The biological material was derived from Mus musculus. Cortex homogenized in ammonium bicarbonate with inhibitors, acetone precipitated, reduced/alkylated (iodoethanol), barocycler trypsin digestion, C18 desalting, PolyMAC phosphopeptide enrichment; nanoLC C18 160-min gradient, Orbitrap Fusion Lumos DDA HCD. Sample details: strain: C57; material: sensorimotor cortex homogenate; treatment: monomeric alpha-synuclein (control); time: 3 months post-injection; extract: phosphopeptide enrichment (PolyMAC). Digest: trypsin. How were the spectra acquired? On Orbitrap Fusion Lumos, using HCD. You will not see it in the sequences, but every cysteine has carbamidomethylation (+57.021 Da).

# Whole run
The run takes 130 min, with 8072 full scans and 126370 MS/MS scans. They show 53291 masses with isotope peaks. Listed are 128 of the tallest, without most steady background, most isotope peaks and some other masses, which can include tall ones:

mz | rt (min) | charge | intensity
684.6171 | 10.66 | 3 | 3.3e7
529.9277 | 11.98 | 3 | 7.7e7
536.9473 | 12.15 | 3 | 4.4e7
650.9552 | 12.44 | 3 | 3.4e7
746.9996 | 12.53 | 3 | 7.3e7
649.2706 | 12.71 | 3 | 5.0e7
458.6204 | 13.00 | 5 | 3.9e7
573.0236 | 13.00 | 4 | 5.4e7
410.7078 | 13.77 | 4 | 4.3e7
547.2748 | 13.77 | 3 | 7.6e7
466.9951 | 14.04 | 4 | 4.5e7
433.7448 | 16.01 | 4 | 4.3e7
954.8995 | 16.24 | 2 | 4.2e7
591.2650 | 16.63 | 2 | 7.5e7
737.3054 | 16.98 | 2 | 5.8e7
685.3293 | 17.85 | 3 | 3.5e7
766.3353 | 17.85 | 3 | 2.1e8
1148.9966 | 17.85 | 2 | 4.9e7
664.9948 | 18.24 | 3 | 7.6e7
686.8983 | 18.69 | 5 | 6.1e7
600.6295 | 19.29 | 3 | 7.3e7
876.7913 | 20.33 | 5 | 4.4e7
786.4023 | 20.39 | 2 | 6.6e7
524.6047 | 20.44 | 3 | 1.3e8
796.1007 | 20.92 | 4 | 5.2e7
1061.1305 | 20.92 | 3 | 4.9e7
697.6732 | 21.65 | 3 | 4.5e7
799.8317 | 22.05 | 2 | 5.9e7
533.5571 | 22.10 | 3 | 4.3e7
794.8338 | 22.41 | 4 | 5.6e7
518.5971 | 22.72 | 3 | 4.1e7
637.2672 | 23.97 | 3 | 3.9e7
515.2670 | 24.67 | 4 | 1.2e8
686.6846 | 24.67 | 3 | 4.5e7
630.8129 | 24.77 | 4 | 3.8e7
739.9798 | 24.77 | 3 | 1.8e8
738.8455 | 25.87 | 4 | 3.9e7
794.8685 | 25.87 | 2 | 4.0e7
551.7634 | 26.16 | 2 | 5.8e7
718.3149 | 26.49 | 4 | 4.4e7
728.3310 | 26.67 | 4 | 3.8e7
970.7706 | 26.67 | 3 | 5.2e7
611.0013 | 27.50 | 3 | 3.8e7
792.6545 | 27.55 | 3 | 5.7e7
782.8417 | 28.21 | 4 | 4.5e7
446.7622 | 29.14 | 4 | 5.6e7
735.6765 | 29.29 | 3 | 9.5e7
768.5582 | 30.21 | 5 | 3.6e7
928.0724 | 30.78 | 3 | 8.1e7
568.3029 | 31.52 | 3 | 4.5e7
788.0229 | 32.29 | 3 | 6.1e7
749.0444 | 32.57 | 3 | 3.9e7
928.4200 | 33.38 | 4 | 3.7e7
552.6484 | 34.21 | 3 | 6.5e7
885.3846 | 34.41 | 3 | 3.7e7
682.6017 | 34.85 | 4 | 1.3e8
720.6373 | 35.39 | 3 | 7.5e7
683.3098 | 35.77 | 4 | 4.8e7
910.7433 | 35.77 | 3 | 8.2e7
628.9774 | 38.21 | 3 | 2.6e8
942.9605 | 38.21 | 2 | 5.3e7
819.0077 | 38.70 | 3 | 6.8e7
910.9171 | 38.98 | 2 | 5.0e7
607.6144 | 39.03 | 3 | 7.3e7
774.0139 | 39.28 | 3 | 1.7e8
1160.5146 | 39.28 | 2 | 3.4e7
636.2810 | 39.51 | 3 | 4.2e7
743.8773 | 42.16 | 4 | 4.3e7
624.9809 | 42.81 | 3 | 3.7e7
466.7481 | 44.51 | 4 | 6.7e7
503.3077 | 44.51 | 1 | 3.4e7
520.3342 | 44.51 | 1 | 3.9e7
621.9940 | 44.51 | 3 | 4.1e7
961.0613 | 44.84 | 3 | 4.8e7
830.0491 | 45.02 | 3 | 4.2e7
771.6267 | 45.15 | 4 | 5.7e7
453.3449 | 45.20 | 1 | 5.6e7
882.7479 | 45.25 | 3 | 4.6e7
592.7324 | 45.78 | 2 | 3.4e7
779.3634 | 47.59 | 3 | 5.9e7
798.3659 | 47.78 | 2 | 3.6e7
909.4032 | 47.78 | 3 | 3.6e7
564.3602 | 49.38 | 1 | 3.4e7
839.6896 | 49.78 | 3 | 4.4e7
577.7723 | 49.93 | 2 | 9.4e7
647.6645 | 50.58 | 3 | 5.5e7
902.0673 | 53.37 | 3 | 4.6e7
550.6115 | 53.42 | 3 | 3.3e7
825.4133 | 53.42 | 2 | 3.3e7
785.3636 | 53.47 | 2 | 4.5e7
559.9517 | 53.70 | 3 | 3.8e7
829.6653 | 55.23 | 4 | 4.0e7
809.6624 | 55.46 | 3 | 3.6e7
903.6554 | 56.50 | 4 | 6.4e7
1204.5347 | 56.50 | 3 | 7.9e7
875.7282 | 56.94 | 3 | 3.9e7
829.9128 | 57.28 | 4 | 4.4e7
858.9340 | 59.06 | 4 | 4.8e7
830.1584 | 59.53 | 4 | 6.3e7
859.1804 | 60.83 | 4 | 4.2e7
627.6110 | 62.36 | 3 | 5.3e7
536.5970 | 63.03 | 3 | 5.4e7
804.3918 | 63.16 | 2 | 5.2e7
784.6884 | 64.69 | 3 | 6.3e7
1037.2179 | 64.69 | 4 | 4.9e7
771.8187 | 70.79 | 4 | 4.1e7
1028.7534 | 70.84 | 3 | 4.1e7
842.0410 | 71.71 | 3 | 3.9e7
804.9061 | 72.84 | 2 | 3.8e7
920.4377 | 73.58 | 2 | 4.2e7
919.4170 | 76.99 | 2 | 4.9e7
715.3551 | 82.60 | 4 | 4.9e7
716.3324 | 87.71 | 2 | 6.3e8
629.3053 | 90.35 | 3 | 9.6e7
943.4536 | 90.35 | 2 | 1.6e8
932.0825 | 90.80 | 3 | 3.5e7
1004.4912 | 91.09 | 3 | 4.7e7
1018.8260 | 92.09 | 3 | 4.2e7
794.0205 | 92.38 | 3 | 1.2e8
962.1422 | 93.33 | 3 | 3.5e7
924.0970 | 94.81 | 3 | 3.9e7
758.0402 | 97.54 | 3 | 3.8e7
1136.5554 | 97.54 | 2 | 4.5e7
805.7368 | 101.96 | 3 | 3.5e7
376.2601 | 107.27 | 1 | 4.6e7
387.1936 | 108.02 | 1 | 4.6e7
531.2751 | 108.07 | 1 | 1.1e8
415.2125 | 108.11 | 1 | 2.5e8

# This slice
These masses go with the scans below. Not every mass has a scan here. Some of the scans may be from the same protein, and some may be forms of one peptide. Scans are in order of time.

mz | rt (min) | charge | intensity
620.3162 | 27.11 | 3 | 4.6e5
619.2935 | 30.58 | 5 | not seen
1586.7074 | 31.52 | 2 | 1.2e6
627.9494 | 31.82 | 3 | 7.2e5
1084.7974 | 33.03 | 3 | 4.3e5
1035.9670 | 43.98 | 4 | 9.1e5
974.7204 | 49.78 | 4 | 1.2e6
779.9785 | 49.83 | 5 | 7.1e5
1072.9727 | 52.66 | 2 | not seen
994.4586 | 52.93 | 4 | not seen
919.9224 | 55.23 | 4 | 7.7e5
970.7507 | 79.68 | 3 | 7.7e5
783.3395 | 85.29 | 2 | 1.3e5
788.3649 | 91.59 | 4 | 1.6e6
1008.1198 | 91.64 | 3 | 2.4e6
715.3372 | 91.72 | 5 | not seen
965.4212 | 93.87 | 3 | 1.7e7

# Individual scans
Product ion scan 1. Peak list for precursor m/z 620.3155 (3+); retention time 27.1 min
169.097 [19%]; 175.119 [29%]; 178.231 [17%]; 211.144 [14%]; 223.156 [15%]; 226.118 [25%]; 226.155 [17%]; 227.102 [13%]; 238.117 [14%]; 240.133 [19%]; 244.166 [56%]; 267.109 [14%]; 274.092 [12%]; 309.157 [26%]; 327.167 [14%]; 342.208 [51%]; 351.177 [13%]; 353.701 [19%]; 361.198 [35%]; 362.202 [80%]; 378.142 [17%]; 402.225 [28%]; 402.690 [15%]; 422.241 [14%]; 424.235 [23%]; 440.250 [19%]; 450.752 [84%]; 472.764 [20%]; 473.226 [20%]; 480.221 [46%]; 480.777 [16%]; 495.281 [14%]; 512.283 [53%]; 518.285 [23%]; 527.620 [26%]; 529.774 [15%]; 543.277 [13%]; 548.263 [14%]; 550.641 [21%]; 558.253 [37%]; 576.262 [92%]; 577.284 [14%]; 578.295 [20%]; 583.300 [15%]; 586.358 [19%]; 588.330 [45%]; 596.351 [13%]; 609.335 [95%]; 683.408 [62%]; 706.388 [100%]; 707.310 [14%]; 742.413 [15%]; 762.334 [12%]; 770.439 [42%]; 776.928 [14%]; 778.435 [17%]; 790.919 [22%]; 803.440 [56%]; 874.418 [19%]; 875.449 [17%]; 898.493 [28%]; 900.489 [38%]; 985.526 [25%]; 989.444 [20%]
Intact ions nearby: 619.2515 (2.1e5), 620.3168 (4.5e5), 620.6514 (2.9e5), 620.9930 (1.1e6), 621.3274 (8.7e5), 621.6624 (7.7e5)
Top candidate: VNHEPEPASGASPGATIPK (very strong, 99%)
Protein: Myc box-dependent-interacting protein 1 (Bin1, O08539)
Identified fragments: {"PGA internal": 226.118, "y2-H2O": 226.155, "y2": 244.166, "PGAT internal": 327.167, "y7++": 342.208, "b3": 351.177, "PGATI internal": 440.250, "b4": 480.221, "b5": 577.284, "y6": 586.358, "y7": 683.408, "y8": 770.439, "b8": 874.418, "y10": 898.493, "y11": 985.526}

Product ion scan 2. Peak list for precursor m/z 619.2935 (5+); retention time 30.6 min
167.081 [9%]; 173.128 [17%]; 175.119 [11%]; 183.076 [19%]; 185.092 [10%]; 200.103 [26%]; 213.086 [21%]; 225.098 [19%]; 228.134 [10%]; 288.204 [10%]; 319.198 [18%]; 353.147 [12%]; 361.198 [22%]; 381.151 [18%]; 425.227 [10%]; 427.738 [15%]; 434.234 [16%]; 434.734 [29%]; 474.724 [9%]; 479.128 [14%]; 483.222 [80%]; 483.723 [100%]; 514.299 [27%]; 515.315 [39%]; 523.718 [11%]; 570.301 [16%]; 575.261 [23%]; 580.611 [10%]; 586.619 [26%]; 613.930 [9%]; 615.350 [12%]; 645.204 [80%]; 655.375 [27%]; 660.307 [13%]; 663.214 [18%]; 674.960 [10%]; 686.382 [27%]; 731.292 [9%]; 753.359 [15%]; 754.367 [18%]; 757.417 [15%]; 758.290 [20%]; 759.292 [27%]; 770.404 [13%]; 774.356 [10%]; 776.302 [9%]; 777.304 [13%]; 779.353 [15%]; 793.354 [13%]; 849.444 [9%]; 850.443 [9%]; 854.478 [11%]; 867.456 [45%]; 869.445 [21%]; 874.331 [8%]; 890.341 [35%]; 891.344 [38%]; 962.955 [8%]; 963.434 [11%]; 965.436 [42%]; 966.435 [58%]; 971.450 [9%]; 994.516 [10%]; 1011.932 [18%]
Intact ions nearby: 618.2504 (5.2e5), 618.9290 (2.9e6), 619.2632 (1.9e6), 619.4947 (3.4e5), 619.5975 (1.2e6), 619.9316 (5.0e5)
Top candidate: AQPSDNAPEKGNKSPS(+79.97)PPPDGSPAATPEIR (very weak, 35%); alternatively AQPSDNAPEKGNKS(+79.97)PSPPPDGSPAATPEIR (very weak, 35%); alternatively AQPSDNAPEKGNKSPSPPPDGS(+79.97)PAATPEIR (very weak, 10%); alternatively AQPS(+79.97)DNAPEKGNKSPSPPPDGSPAATPEIR (very weak, 10%)
Positional isomers that this scan does not fully resolve.
Protein: Myc box-dependent-interacting protein 1 (Bin1, O08539)
Identified fragments under the best match: {"y1": 175.119, "b2-NH3": 183.076, "b2": 200.103, "y2": 288.204, "y8++": 427.738, "y4": 514.299, "y5": 615.350, "y6": 686.382, "y7": 757.417, "b23+++": 779.353, "y8": 854.478}

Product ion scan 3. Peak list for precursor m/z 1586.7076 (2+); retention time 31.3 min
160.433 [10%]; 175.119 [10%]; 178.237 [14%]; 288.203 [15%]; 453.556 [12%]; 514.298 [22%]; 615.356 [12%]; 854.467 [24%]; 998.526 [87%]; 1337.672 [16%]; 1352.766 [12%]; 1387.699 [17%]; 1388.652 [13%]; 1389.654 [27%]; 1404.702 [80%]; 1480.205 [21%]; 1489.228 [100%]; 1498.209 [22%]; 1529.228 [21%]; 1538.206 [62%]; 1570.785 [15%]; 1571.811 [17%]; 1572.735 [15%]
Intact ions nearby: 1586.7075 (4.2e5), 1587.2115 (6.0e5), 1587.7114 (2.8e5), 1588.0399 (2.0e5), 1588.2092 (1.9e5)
Top candidate: AQPSDNAPEKGNKS(+79.97)PS(+79.97)PPPDGSPAATPEIR (moderate, 65%); alternatively AQPS(+79.97)DNAPEKGNKSPS(+79.97)PPPDGSPAATPEIR (very weak, 20%)
Positional isomers that this scan does not fully resolve.
Protein: Myc box-dependent-interacting protein 1 (Bin1, O08539)
Identified fragments under the best match: {"y1": 175.119, "y2": 288.203, "y4": 514.298, "y5": 615.356, "y8": 854.467, "y10": 998.526, "y14-NH3": 1387.699, "y27-H3PO4++": 1389.654, "y14": 1404.702, "y16-H3PO4": 1570.785}

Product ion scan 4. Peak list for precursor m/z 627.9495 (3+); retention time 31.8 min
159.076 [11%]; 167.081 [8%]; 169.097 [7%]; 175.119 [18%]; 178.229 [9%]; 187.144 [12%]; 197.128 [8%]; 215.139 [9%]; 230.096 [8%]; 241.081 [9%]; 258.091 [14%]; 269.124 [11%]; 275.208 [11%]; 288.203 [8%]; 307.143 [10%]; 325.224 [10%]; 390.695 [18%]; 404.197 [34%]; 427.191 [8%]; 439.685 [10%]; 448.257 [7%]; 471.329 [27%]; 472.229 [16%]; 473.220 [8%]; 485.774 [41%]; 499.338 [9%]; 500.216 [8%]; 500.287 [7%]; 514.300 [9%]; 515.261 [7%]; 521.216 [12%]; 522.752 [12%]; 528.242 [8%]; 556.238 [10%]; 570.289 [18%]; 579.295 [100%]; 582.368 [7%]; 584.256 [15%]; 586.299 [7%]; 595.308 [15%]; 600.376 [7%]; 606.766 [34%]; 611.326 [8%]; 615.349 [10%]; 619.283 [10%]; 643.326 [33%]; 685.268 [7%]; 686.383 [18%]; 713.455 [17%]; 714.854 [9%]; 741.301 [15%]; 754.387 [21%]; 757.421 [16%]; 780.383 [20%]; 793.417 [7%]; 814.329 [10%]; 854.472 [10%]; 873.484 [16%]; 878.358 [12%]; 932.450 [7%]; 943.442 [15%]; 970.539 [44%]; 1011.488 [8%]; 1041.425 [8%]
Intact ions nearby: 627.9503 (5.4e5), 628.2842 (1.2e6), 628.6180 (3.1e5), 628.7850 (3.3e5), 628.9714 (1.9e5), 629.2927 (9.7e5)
Top candidate: SAS(+79.97)QAEEEPCLEPVKK (moderate, 80%); alternatively S(+79.97)ASQAEEEPCLEPVKK (very weak, 20%)
Positional isomers that this scan does not fully resolve.
Protein: Voltage-dependent L-type calcium channel subunit beta-2 (Cacnb2, Q8CC27)
Identified fragments under the best match: {"b2": 159.076, "y2": 275.208, "PVK internal": 325.224, "b5-H3PO4": 427.191, "y4": 471.329, "y8++": 485.774, "EPCL internal": 500.216, "b6-H3PO4": 556.238, "y5-H2O": 582.368, "y5": 600.376, "y6": 713.455, "y12++": 714.854, "b8-H3PO4": 814.329, "y7": 873.484, "y8": 970.539}

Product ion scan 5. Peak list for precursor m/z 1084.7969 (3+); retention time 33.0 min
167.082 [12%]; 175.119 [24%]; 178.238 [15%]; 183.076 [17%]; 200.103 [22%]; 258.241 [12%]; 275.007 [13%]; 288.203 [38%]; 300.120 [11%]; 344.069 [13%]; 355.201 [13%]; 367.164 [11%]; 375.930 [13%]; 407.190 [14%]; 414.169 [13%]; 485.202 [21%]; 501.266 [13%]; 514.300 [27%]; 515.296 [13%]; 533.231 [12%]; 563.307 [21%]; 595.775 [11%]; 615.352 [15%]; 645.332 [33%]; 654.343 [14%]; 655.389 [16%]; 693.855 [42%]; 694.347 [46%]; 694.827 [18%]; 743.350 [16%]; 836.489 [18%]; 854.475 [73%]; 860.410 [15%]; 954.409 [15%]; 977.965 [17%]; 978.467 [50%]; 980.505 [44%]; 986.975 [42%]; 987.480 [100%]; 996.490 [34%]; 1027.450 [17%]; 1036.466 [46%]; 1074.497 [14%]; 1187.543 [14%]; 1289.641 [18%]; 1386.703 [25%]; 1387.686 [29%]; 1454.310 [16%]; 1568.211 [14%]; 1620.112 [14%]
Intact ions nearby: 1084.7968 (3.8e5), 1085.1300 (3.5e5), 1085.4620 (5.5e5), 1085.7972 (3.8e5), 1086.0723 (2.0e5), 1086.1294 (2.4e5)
Top candidate: AQPSDNAPEKGNKS(+79.97)PS(+79.97)PPPDGS(+79.97)PAATPEIR (moderate, 80%); alternatively AQPS(+79.97)DNAPEKGNKSPS(+79.97)PPPDGS(+79.97)PAATPEIR (very weak, 5%); alternatively AQPS(+79.97)DNAPEKGNKS(+79.97)PSPPPDGS(+79.97)PAATPEIR (very weak, 5%)
Positional isomers that this scan does not fully resolve.
Protein: Myc box-dependent-interacting protein 1 (Bin1, O08539)
Identified fragments under the best match: {"y1": 175.119, "b2-NH3": 183.076, "b2": 200.103, "y2": 288.203, "PSD internal": 300.120, "PEK internal": 355.201, "b4-NH3": 367.164, "PPPD internal": 407.190, "PSDNA internal": 485.202, "y4": 514.300, "y5": 615.352, "y13-H3PO4++": 645.332, "y14-H3PO4++": 693.855, "y8": 854.475, "y13-H3PO4": 1289.641, "y14-H3PO4": 1386.703}

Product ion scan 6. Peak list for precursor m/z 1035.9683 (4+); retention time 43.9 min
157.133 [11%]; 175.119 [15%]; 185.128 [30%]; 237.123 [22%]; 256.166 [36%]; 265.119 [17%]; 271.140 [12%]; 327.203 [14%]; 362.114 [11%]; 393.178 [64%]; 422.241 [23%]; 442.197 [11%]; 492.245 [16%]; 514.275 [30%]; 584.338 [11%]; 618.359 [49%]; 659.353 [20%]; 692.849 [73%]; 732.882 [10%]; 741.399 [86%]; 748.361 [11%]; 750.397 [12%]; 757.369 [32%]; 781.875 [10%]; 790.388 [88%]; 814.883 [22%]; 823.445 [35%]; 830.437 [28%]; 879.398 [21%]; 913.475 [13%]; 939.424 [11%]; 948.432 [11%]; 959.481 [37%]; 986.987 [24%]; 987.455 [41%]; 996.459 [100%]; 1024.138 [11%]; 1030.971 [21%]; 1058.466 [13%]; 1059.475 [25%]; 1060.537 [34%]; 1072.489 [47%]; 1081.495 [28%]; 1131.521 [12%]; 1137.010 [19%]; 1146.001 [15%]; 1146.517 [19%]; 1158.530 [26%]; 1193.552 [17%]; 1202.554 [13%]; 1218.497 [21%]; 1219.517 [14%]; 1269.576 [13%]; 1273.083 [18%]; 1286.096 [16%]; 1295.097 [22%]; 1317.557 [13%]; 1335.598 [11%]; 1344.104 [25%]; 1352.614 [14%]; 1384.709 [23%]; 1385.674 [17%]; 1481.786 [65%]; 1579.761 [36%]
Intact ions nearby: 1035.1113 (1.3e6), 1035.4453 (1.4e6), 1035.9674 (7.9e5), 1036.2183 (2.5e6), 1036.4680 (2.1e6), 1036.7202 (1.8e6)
Top candidate: LAAAQGQTSQGPTQDGGALETS(+79.97)PHEDEPRGDEPDVASVSR (very strong, 98%)
Protein: Elongation factor-like GTPase 1 (Efl1, Q8C0D5)
Identified fragments: {"a2": 157.133, "y1": 175.119, "b2": 185.128, "b3": 256.166, "AAQ internal": 271.140, "b4": 327.203, "PTQD internal": 442.197, "y6": 618.359, "y13++": 692.849, "b8": 741.399, "y14-H2O++": 748.361, "y14++": 757.369, "y15++": 814.883, "y8": 830.437, "y16++": 879.398, "y17-NH3++": 939.424, "y9": 959.481, "y18-H2O++": 987.455, "y18++": 996.459, "y19-H3PO4++": 1030.971, "y20-H3PO4++": 1081.495, "y11": 1131.521, "y21-H3PO4++": 1146.001, "y22-H3PO4++": 1202.554, "y25-H3PO4++": 1295.097, "y25++": 1344.104, "y26-H3PO4++": 1352.614}

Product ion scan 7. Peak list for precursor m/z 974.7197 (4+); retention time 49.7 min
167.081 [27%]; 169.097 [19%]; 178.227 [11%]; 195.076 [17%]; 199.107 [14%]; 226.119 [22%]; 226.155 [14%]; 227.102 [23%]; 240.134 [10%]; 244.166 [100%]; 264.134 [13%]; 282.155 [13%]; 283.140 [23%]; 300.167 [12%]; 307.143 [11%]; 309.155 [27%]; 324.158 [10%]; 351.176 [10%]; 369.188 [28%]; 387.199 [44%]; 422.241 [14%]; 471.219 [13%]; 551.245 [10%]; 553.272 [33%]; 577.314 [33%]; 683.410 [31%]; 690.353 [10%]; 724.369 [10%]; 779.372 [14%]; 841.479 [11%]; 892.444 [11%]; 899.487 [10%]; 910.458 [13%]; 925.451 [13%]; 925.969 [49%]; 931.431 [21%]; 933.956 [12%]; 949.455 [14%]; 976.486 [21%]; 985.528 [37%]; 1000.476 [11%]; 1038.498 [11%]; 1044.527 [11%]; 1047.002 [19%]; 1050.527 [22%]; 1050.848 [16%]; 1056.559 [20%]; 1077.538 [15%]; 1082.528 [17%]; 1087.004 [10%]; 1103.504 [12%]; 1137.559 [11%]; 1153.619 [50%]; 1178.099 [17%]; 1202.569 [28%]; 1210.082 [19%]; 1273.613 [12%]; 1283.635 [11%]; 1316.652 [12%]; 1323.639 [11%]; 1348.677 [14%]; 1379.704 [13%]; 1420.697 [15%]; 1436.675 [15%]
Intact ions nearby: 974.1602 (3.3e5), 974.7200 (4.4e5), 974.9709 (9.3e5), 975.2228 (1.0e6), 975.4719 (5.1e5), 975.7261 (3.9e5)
Relative to scan 1, this peptide measures about 2036.93 Da heavier. The peaks in common include that scan's y2, y7 and y11.
Top candidate: GNKSPSPPPDGS(+79.97)PAATPEIRVN(+0.98)HEPEPASGASPGATIPK (strong, 90%)
Protein: Myc box-dependent-interacting protein 1 (Bin1, O08539)
Identified fragments: {"PA internal": 169.097, "TP internal": 199.107, "PGA internal": 226.119, "y2-H2O": 226.155, "PE internal": 227.102, "PAA internal": 240.134, "y2": 244.166, "b3-H2O": 282.155, "b3-NH3": 283.140, "b3": 300.167, "PEP internal": 324.158, "b4-H2O": 369.188, "b4": 387.199, "PASGAS internal": 471.219, "b6-H2O": 553.272, "y13++": 577.314, "y7": 683.410, "y15++": 690.353, "y9": 841.479, "y11": 985.528, "y12": 1056.559, "b12-H3PO4": 1103.504, "y13": 1153.619, "y23++": 1178.099, "b24-H3PO4++": 1210.082, "y15": 1379.704}

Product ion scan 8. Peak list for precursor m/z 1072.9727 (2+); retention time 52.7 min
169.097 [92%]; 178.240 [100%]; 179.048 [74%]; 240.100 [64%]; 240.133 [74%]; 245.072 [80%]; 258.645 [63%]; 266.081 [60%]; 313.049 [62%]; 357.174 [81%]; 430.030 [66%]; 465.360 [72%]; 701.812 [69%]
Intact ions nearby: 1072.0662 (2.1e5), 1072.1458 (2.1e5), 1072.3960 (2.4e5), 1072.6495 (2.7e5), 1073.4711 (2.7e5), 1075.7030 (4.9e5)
Top candidate: no peptide assigned

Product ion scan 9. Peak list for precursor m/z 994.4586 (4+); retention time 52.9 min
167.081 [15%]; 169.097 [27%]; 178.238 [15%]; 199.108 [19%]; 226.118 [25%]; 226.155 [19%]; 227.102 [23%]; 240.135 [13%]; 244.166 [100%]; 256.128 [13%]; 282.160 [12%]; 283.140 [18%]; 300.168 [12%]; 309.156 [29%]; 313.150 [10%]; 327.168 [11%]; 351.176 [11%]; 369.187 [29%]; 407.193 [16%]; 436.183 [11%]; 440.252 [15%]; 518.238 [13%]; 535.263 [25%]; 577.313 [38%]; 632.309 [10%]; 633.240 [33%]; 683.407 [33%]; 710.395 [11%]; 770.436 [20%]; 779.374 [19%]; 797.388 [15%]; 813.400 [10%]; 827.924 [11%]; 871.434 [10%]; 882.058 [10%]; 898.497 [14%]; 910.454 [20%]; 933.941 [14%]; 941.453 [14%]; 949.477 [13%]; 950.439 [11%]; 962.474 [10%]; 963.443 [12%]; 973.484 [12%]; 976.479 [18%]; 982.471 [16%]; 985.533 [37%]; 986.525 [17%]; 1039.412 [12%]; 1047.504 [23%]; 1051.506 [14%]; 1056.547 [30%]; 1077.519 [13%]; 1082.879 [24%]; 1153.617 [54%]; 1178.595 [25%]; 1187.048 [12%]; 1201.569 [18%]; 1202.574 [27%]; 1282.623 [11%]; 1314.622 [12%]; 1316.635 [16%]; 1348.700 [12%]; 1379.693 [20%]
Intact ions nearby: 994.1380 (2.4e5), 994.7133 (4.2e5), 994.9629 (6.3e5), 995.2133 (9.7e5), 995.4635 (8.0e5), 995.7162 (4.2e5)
Relative to scan 7, the neutral mass is about 78.96 Da heavier. The peaks in common include that scan's b3, y2, y7, y11, y12, y13, y13++ and y15.
Top candidate: GNKS(+79.97)PS(+79.97)PPPDGSPAATPEIRVNHEPEPASGASPGATIPK (moderate, 75%); alternatively GNKS(+79.97)PSPPPDGS(+79.97)PAATPEIRVNHEPEPASGASPGATIPK (very weak, 5%)
Positional isomers that this scan does not fully resolve.
Protein: Myc box-dependent-interacting protein 1 (Bin1, O08539), if the peptide is right
Identified fragments under the best match: {"PGA internal": 226.118, "y2-H2O": 226.155, "PAA internal": 240.135, "y2": 244.166, "SPA internal": 256.128, "b3-H2O": 282.160, "b3-NH3": 283.140, "b3": 300.168, "GSPA internal": 313.150, "SPAA internal": 327.168, "VNH internal": 351.176, "b4-H3PO4": 369.187, "PPPD internal": 407.193, "PGATI internal": 440.252, "y13++": 577.313, "b6-H3PO4": 633.240, "y7": 683.407, "y8": 770.436, "y18-H2O++": 871.434, "y10": 898.497, "y11": 985.533, "b10-H3PO4": 1039.412, "y12": 1056.547, "y13": 1153.617, "y15": 1379.693}

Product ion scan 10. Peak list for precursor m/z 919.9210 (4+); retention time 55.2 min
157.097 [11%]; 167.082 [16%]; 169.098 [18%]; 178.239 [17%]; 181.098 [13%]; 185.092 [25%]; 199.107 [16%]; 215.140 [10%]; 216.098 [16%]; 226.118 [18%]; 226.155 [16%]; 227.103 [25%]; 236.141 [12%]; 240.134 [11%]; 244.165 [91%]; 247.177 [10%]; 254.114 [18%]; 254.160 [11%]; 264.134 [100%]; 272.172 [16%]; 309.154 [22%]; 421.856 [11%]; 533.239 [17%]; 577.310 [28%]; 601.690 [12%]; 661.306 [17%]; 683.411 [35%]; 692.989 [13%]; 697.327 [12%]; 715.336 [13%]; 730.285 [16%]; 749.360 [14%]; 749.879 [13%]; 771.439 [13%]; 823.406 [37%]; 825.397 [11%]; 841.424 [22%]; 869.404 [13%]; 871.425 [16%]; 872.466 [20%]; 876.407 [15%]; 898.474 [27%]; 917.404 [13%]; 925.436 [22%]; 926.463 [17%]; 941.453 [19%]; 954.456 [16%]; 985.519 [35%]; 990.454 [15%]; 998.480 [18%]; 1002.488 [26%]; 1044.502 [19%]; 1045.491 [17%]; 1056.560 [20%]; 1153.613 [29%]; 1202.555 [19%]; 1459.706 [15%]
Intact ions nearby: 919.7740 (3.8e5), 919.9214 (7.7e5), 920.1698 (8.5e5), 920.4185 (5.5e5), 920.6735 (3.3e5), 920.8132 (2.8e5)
Top candidate: SPS(+79.97)PPPDGS(+79.97)PAATPEIRVN(+0.98)HEPEPASGASPGATIPK (very weak, 30%); alternatively SPS(+79.97)PPPDGSPAAT(+79.97)PEIRVNHEPEPASGASPGATIPK via the M+1 peak (very weak, 10%); alternatively SPS(+79.97)PPPDGS(+79.97)PAATPEIRVNHEPEPASGASPGATIPK via the M+1 peak (very weak, 10%); alternatively S(+79.97)PSPPPDGS(+79.97)PAATPEIRVNHEPEPASGASPGATIPK via the M+1 peak (very weak, 10%)
Protein: Myc box-dependent-interacting protein 1 (Bin1, O08539), if the peptide is right
Identified fragments under the best match: {"a2": 157.097, "b2-H2O": 167.082, "b2": 185.092, "ASG internal": 216.098, "PGA internal": 226.118, "y2-H2O": 226.155, "PAA internal": 240.134, "y2": 244.165, "b3-H3PO4": 254.114, "y13++": 577.310, "y7": 683.411, "y17++": 823.406, "y11": 985.519, "y31+++": 1044.502, "y12": 1056.560, "y13": 1153.613}

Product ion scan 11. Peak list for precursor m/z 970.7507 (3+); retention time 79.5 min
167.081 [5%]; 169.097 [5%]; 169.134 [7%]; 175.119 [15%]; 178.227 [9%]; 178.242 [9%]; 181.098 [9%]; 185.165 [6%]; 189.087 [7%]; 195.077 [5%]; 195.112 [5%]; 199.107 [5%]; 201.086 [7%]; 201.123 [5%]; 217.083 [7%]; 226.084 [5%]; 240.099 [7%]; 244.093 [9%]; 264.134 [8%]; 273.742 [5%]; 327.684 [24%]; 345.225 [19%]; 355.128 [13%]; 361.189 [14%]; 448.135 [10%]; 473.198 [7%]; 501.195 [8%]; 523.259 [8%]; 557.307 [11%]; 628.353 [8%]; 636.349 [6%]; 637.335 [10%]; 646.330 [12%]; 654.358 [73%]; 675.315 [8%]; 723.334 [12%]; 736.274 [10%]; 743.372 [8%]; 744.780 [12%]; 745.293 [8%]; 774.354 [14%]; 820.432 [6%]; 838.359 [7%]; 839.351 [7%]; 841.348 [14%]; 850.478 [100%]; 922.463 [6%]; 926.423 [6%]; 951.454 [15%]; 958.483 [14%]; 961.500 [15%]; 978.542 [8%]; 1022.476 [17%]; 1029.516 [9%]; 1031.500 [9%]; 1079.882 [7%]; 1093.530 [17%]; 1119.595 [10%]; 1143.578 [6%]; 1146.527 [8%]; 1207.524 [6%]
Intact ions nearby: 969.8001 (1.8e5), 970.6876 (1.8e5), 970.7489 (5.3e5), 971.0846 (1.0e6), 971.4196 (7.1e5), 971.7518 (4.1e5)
Top candidate: SEPSS(+79.97)PDHGSSAIEQDLAALDAEM(+15.99)TQK (weak, 45%); alternatively SEPSSPDHGSS(+79.97)AIEQDLAALDAEM(+15.99)TQK (very weak, 15%); alternatively SEPS(+79.97)SPDHGSSAIEQDLAALDAEM(+15.99)TQK (very weak, 15%); alternatively SEPSSPDHGS(+79.97)SAIEQDLAALDAEM(+15.99)TQK (very weak, 10%)
Positional isomers that this scan does not fully resolve.
Protein: 1-phosphatidylinositol 4,5-bisphosphate phosphodiesterase beta-1 (Plcb1, Q9Z1B3)
Identified fragments under the best match: {"a2": 189.087, "b2": 217.083, "y4": 523.259, "y6": 723.334, "y7": 838.359, "y8": 951.454, "y9-CH4SO": 958.483, "y9": 1022.476, "y10": 1093.530}

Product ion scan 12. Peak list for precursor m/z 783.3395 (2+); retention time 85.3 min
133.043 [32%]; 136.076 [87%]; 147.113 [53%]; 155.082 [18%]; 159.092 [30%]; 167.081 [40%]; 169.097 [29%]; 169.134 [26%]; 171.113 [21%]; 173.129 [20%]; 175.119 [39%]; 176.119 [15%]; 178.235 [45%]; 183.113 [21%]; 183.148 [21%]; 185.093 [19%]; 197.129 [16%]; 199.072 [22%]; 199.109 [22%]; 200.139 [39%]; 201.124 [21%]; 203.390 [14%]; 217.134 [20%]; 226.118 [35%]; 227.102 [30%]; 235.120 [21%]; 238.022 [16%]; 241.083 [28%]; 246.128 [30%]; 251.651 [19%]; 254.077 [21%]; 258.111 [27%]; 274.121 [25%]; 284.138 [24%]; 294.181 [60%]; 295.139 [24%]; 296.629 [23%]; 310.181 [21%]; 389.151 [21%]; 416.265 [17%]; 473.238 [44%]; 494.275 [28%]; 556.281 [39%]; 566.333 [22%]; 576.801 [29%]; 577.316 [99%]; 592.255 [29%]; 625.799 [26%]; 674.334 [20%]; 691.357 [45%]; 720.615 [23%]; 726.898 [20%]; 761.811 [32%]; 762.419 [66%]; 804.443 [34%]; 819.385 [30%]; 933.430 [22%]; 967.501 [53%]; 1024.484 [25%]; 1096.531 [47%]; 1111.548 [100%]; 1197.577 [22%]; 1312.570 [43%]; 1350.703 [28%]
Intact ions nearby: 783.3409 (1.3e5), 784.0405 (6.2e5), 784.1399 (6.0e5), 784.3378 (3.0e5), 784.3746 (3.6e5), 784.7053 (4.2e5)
Top candidate: S(+79.97)NSTEYLNPWFK (strong, 90%); alternatively SNS(+79.97)TEYLNPWFK (very weak, 5%)
Positional isomers that this scan does not fully resolve.
Protein: Isoform 8 of Disintegrin and metalloproteinase domain-containing protein 22 (Adam22, Q9R1V6-10) (or a close relative)
Identified fragments under the best match: {"imm. Y": 136.076, "y1": 147.113, "imm. W": 159.092, "y2": 294.181, "y4": 577.316, "y5-NH3": 674.334, "y5": 691.357, "y6": 804.443, "y7": 967.501, "y8": 1096.531, "y9": 1197.577}

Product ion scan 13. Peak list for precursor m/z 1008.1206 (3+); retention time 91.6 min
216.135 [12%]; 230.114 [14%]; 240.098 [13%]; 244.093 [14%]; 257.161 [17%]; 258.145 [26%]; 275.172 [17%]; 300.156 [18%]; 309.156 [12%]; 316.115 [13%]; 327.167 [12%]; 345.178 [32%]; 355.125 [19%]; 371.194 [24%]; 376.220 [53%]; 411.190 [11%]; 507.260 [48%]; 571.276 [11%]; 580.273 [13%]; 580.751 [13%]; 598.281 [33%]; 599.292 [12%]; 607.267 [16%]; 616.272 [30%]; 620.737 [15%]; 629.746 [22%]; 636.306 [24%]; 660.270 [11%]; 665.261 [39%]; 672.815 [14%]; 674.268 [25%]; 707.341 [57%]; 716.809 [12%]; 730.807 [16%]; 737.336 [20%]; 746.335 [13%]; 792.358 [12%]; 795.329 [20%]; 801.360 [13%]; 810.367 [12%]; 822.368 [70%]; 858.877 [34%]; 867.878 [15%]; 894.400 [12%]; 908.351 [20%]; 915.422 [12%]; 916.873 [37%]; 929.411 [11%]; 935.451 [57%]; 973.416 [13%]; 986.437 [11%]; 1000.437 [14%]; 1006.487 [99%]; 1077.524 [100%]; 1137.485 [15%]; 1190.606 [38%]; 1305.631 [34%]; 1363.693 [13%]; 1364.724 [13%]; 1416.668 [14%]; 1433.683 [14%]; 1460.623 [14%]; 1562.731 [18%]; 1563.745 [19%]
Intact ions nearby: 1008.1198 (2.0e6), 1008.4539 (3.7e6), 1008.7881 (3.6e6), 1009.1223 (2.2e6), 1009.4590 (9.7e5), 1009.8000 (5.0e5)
Top candidate: KSEPSS(+79.97)PDHGSSAIEQDLAALDAEMTQK (moderate, 70%); alternatively KSEPS(+79.97)SPDHGSSAIEQDLAALDAEMTQK (very weak, 20%)
Positional isomers that this scan does not fully resolve.
Protein: 1-phosphatidylinositol 4,5-bisphosphate phosphodiesterase beta-1 (Plcb1, Q9Z1B3)
Identified fragments under the best match: {"b2": 216.135, "TQ internal": 230.114, "QD internal": 244.093, "y2-H2O": 257.161, "y2-NH3": 258.145, "y2": 275.172, "DLA internal": 300.156, "DAE internal": 316.115, "b3-H2O": 327.167, "b3": 345.178, "IEQ internal": 371.194, "y3": 376.220, "y4": 507.260, "b6-H3PO4": 598.281, "b12-H2O++": 629.746, "y5": 636.306, "b13-H2O++": 665.261, "b13++": 674.268, "y6": 707.341, "b14++": 730.807, "b15-H3PO4++": 746.335, "b15++": 795.329, "b8-H3PO4": 810.367, "y7": 822.368, "b17-H3PO4++": 867.878, "b8": 908.351, "b17++": 916.873, "y8": 935.451, "b18++": 973.416, "y9": 1006.487, "y10": 1077.524, "y11": 1190.606, "y12": 1305.631, "y13-NH3": 1416.668, "y13": 1433.683, "b14": 1460.623, "y14": 1562.731, "y14 isotope": 1563.745}

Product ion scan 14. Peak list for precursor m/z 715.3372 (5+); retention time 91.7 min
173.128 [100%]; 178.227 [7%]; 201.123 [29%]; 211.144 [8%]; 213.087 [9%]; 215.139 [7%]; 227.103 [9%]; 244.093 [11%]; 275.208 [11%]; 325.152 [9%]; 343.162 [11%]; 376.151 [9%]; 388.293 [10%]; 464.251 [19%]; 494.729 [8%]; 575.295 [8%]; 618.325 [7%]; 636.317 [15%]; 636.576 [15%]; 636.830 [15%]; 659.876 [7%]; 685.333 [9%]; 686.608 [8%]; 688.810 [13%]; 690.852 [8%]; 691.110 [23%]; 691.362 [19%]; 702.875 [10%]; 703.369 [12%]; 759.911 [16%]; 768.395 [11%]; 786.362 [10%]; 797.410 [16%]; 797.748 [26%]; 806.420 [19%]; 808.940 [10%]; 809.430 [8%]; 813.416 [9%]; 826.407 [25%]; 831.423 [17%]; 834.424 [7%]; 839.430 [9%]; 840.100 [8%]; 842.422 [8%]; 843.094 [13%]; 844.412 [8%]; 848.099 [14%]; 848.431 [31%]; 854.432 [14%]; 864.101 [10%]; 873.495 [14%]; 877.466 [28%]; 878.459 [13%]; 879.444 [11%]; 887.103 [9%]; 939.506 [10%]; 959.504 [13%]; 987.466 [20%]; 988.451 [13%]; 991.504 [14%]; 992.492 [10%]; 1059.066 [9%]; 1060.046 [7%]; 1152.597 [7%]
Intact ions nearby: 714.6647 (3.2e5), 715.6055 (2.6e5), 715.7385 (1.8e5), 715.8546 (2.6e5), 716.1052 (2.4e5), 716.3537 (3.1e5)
Top candidate: ENVFPGSTTRTFCGTPDY(+79.97)IAPEIIAYQPYGK (very weak, 30%); alternatively ENVFPGSTTRTFCGT(+79.97)PDYIAPEIIAYQPYGK (very weak, 10%); alternatively ENVFPGS(+79.97)TTRTFCGTPDYIAPEIIAYQPYGK (very weak, 5%)
Positional isomers that this scan does not fully resolve.
Protein: Protein kinase C gamma type (Prkcg, P63318), if the peptide is right
Identified fragments under the best match: {"b2": 244.093, "b3-H2O": 325.152, "b3": 343.162, "y4": 464.251, "y7": 826.407, "y14-H2O++": 844.412, "y8": 939.506}

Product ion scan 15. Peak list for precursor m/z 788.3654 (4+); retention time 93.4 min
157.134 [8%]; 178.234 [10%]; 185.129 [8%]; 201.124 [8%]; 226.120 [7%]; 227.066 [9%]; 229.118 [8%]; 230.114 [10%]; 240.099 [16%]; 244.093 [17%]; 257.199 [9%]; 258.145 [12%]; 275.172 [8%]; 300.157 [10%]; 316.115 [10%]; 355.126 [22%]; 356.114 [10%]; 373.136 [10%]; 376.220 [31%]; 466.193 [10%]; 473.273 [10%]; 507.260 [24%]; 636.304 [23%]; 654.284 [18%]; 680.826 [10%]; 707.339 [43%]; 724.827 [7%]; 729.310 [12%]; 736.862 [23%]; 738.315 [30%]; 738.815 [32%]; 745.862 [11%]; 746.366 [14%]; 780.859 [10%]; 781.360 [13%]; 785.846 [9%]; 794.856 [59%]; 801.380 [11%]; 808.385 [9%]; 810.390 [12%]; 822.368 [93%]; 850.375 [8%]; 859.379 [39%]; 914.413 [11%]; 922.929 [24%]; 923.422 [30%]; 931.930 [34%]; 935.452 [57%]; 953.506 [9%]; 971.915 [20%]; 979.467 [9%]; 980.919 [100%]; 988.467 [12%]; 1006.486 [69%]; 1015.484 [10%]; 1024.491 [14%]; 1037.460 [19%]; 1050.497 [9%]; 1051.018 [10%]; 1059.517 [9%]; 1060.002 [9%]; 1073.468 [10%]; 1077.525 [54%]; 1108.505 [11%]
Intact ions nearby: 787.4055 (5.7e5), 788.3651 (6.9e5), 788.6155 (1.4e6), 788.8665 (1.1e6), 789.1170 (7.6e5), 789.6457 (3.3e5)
Top candidate: KKSEPSS(+79.97)PDHGSSAIEQDLAALDAEMTQK (weak, 55%); alternatively KKSEPS(+79.97)SPDHGSSAIEQDLAALDAEMTQK (very weak, 20%); alternatively KKSEPSSPDHGS(+79.97)SAIEQDLAALDAEMTQK (very weak, 10%); alternatively KKSEPSSPDHGSS(+79.97)AIEQDLAALDAEMTQK (very weak, 5%)
Positional isomers that this scan does not fully resolve.
Protein: 1-phosphatidylinositol 4,5-bisphosphate phosphodiesterase beta-1 (Plcb1, Q9Z1B3)
Identified fragments under the best match: {"AI-CO internal": 157.134, "AI internal": 185.129, "DL-CO internal": 201.124, "DL internal": 229.118, "TQ internal": 230.114, "QD internal": 244.093, "b2": 257.199, "y2-NH3": 258.145, "y2": 275.172, "DLA internal": 300.157, "DAE internal": 316.115, "EQD-H2O internal": 355.126, "EQD internal": 373.136, "y3": 376.220, "b4": 473.273, "y4": 507.260, "y5": 636.304, "b18+++": 654.284, "y6": 707.339, "b14-H2O++": 729.310, "b14++": 738.315, "b14++ isotope": 738.815, "b15-H3PO4++": 745.862, "b15-H3PO4++ isotope": 746.366, "b15-H2O++": 785.846, "b15++": 794.856, "b16-H3PO4++": 810.390, "y7": 822.368, "b16-H2O++": 850.375, "b16++": 859.379, "b17-H2O++": 914.413, "b18-H3PO4++": 931.930, "y8": 935.452, "b18-H2O++": 971.915, "b18++": 980.919, "y9-H2O": 988.467, "y9": 1006.486, "b19++": 1037.460, "y10-H2O": 1059.517, "y10": 1077.525, "b21++": 1108.505}

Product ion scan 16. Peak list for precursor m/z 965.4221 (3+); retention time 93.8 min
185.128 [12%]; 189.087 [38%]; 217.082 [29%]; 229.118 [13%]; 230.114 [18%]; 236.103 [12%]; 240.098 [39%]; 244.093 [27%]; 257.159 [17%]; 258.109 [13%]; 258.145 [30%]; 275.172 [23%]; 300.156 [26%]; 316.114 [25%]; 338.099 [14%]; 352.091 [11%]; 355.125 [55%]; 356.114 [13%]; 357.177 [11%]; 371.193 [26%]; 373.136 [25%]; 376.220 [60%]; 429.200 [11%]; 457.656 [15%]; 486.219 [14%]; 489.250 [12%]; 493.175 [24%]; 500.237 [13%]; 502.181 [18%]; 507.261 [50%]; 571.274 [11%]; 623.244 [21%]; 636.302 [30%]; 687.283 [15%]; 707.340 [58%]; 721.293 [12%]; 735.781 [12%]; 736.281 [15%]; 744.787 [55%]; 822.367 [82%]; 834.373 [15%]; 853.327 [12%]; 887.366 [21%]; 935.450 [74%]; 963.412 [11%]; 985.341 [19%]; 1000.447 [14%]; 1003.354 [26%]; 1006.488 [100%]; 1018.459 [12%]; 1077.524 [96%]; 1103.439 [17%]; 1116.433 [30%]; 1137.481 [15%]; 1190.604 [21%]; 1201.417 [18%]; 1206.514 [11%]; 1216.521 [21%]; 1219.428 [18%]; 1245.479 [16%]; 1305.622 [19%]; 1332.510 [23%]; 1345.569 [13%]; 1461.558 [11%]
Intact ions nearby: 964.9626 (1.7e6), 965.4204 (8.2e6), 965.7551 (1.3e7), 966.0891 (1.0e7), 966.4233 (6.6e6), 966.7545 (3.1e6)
Top candidate: SEPSS(+79.97)PDHGSSAIEQDLAALDAEMTQK (moderate, 65%); alternatively SEPS(+79.97)SPDHGSSAIEQDLAALDAEMTQK (very weak, 20%); alternatively SEPSSPDHGS(+79.97)SAIEQDLAALDAEMTQK (very weak, 10%)
Positional isomers that this scan does not fully resolve.
Protein: 1-phosphatidylinositol 4,5-bisphosphate phosphodiesterase beta-1 (Plcb1, Q9Z1B3)
Identified fragments under the best match: {"AI internal": 185.128, "a2": 189.087, "b2": 217.082, "DL internal": 229.118, "TQ internal": 230.114, "EQ-H2O internal": 240.098, "QD internal": 244.093, "y2-H2O": 257.159, "EQ internal": 258.109, "y2-NH3": 258.145, "y2": 275.172, "DLA internal": 300.156, "DAE internal": 316.114, "PSS(+79.97) internal": 352.091, "EQD-H2O internal": 355.125, "QDL internal": 357.177, "IEQ internal": 371.193, "EQD internal": 373.136, "y3": 376.220, "LDAE internal": 429.200, "IEQD internal": 486.219, "y4-H2O": 489.250, "y4": 507.261, "y5": 636.302, "y6": 707.340, "y7": 822.367, "y8": 935.450, "y9": 1006.488, "y10": 1077.524, "y11": 1190.604, "b12-H2O": 1201.417, "b12": 1219.428, "b13": 1332.510, "b14": 1461.558}

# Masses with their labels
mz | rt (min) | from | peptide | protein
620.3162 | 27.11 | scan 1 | VNHEPEPASGASPGATIPK | Bin1
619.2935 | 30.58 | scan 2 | AQPSDNAPEKGNKSPS(+79.97)PPPDGSPAATPEIR (site uncertain) | Bin1
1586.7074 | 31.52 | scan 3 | AQPSDNAPEKGNKS(+79.97)PS(+79.97)PPPDGSPAATPEIR (site uncertain) | Bin1
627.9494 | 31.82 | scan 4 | SAS(+79.97)QAEEEPCLEPVKK (site uncertain) | Cacnb2
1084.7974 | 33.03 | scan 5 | AQPSDNAPEKGNKS(+79.97)PS(+79.97)PPPDGS(+79.97)PAATPEIR (site uncertain) | Bin1
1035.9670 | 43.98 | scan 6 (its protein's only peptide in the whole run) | LAAAQGQTSQGPTQDGGALETS(+79.97)PHEDEPRGDEPDVASVSR | Efl1 (rests on one peptide)
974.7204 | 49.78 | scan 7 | GNKSPSPPPDGS(+79.97)PAATPEIRVN(+0.98)HEPEPASGASPGATIPK | Bin1
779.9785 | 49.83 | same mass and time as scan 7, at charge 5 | GNKSPSPPPDGS(+79.97)PAATPEIRVN(+0.98)HEPEPASGASPGATIPK | Bin1
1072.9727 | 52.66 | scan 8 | unknown | -
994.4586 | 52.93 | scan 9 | GNKS(+79.97)PS(+79.97)PPPDGSPAATPEIRVNHEPEPASGASPGATIPK (uncertain) | Bin1, if the peptide is right
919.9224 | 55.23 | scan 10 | SPS(+79.97)PPPDGS(+79.97)PAATPEIRVN(+0.98)HEPEPASGASPGATIPK (only a guess) | Bin1, if the peptide is right
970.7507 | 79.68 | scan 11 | SEPSS(+79.97)PDHGSSAIEQDLAALDAEM(+15.99)TQK (site uncertain) | Plcb1
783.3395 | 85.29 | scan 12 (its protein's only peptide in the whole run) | S(+79.97)NSTEYLNPWFK (site uncertain) | Adam22 (or a close relative) (rests on one peptide)
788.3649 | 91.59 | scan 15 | KKSEPSS(+79.97)PDHGSSAIEQDLAALDAEMTQK (site uncertain) | Plcb1
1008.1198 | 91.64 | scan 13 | KSEPSS(+79.97)PDHGSSAIEQDLAALDAEMTQK (site uncertain) | Plcb1
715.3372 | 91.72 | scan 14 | ENVFPGSTTRTFCGTPDY(+79.97)IAPEIIAYQPYGK (only a guess) | Prkcg, if the peptide is right
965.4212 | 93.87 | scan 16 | SEPSS(+79.97)PDHGSSAIEQDLAALDAEMTQK (site uncertain) | Plcb1

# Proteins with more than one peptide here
- Scans 1, 2, 3, 5 and 7: 3 peptides of Myc box-dependent-interacting protein 1 (Bin1, O08539). These scans cover residues 283-331 of its 588 residues. Scans 9 and 10 may belong here too.
- Scans 11, 13, 15 and 16: 3 peptides of 1-phosphatidylinositol 4,5-bisphosphate phosphodiesterase beta-1 (Plcb1, Q9Z1B3). These scans cover residues 976-1004 of its 1216 residues.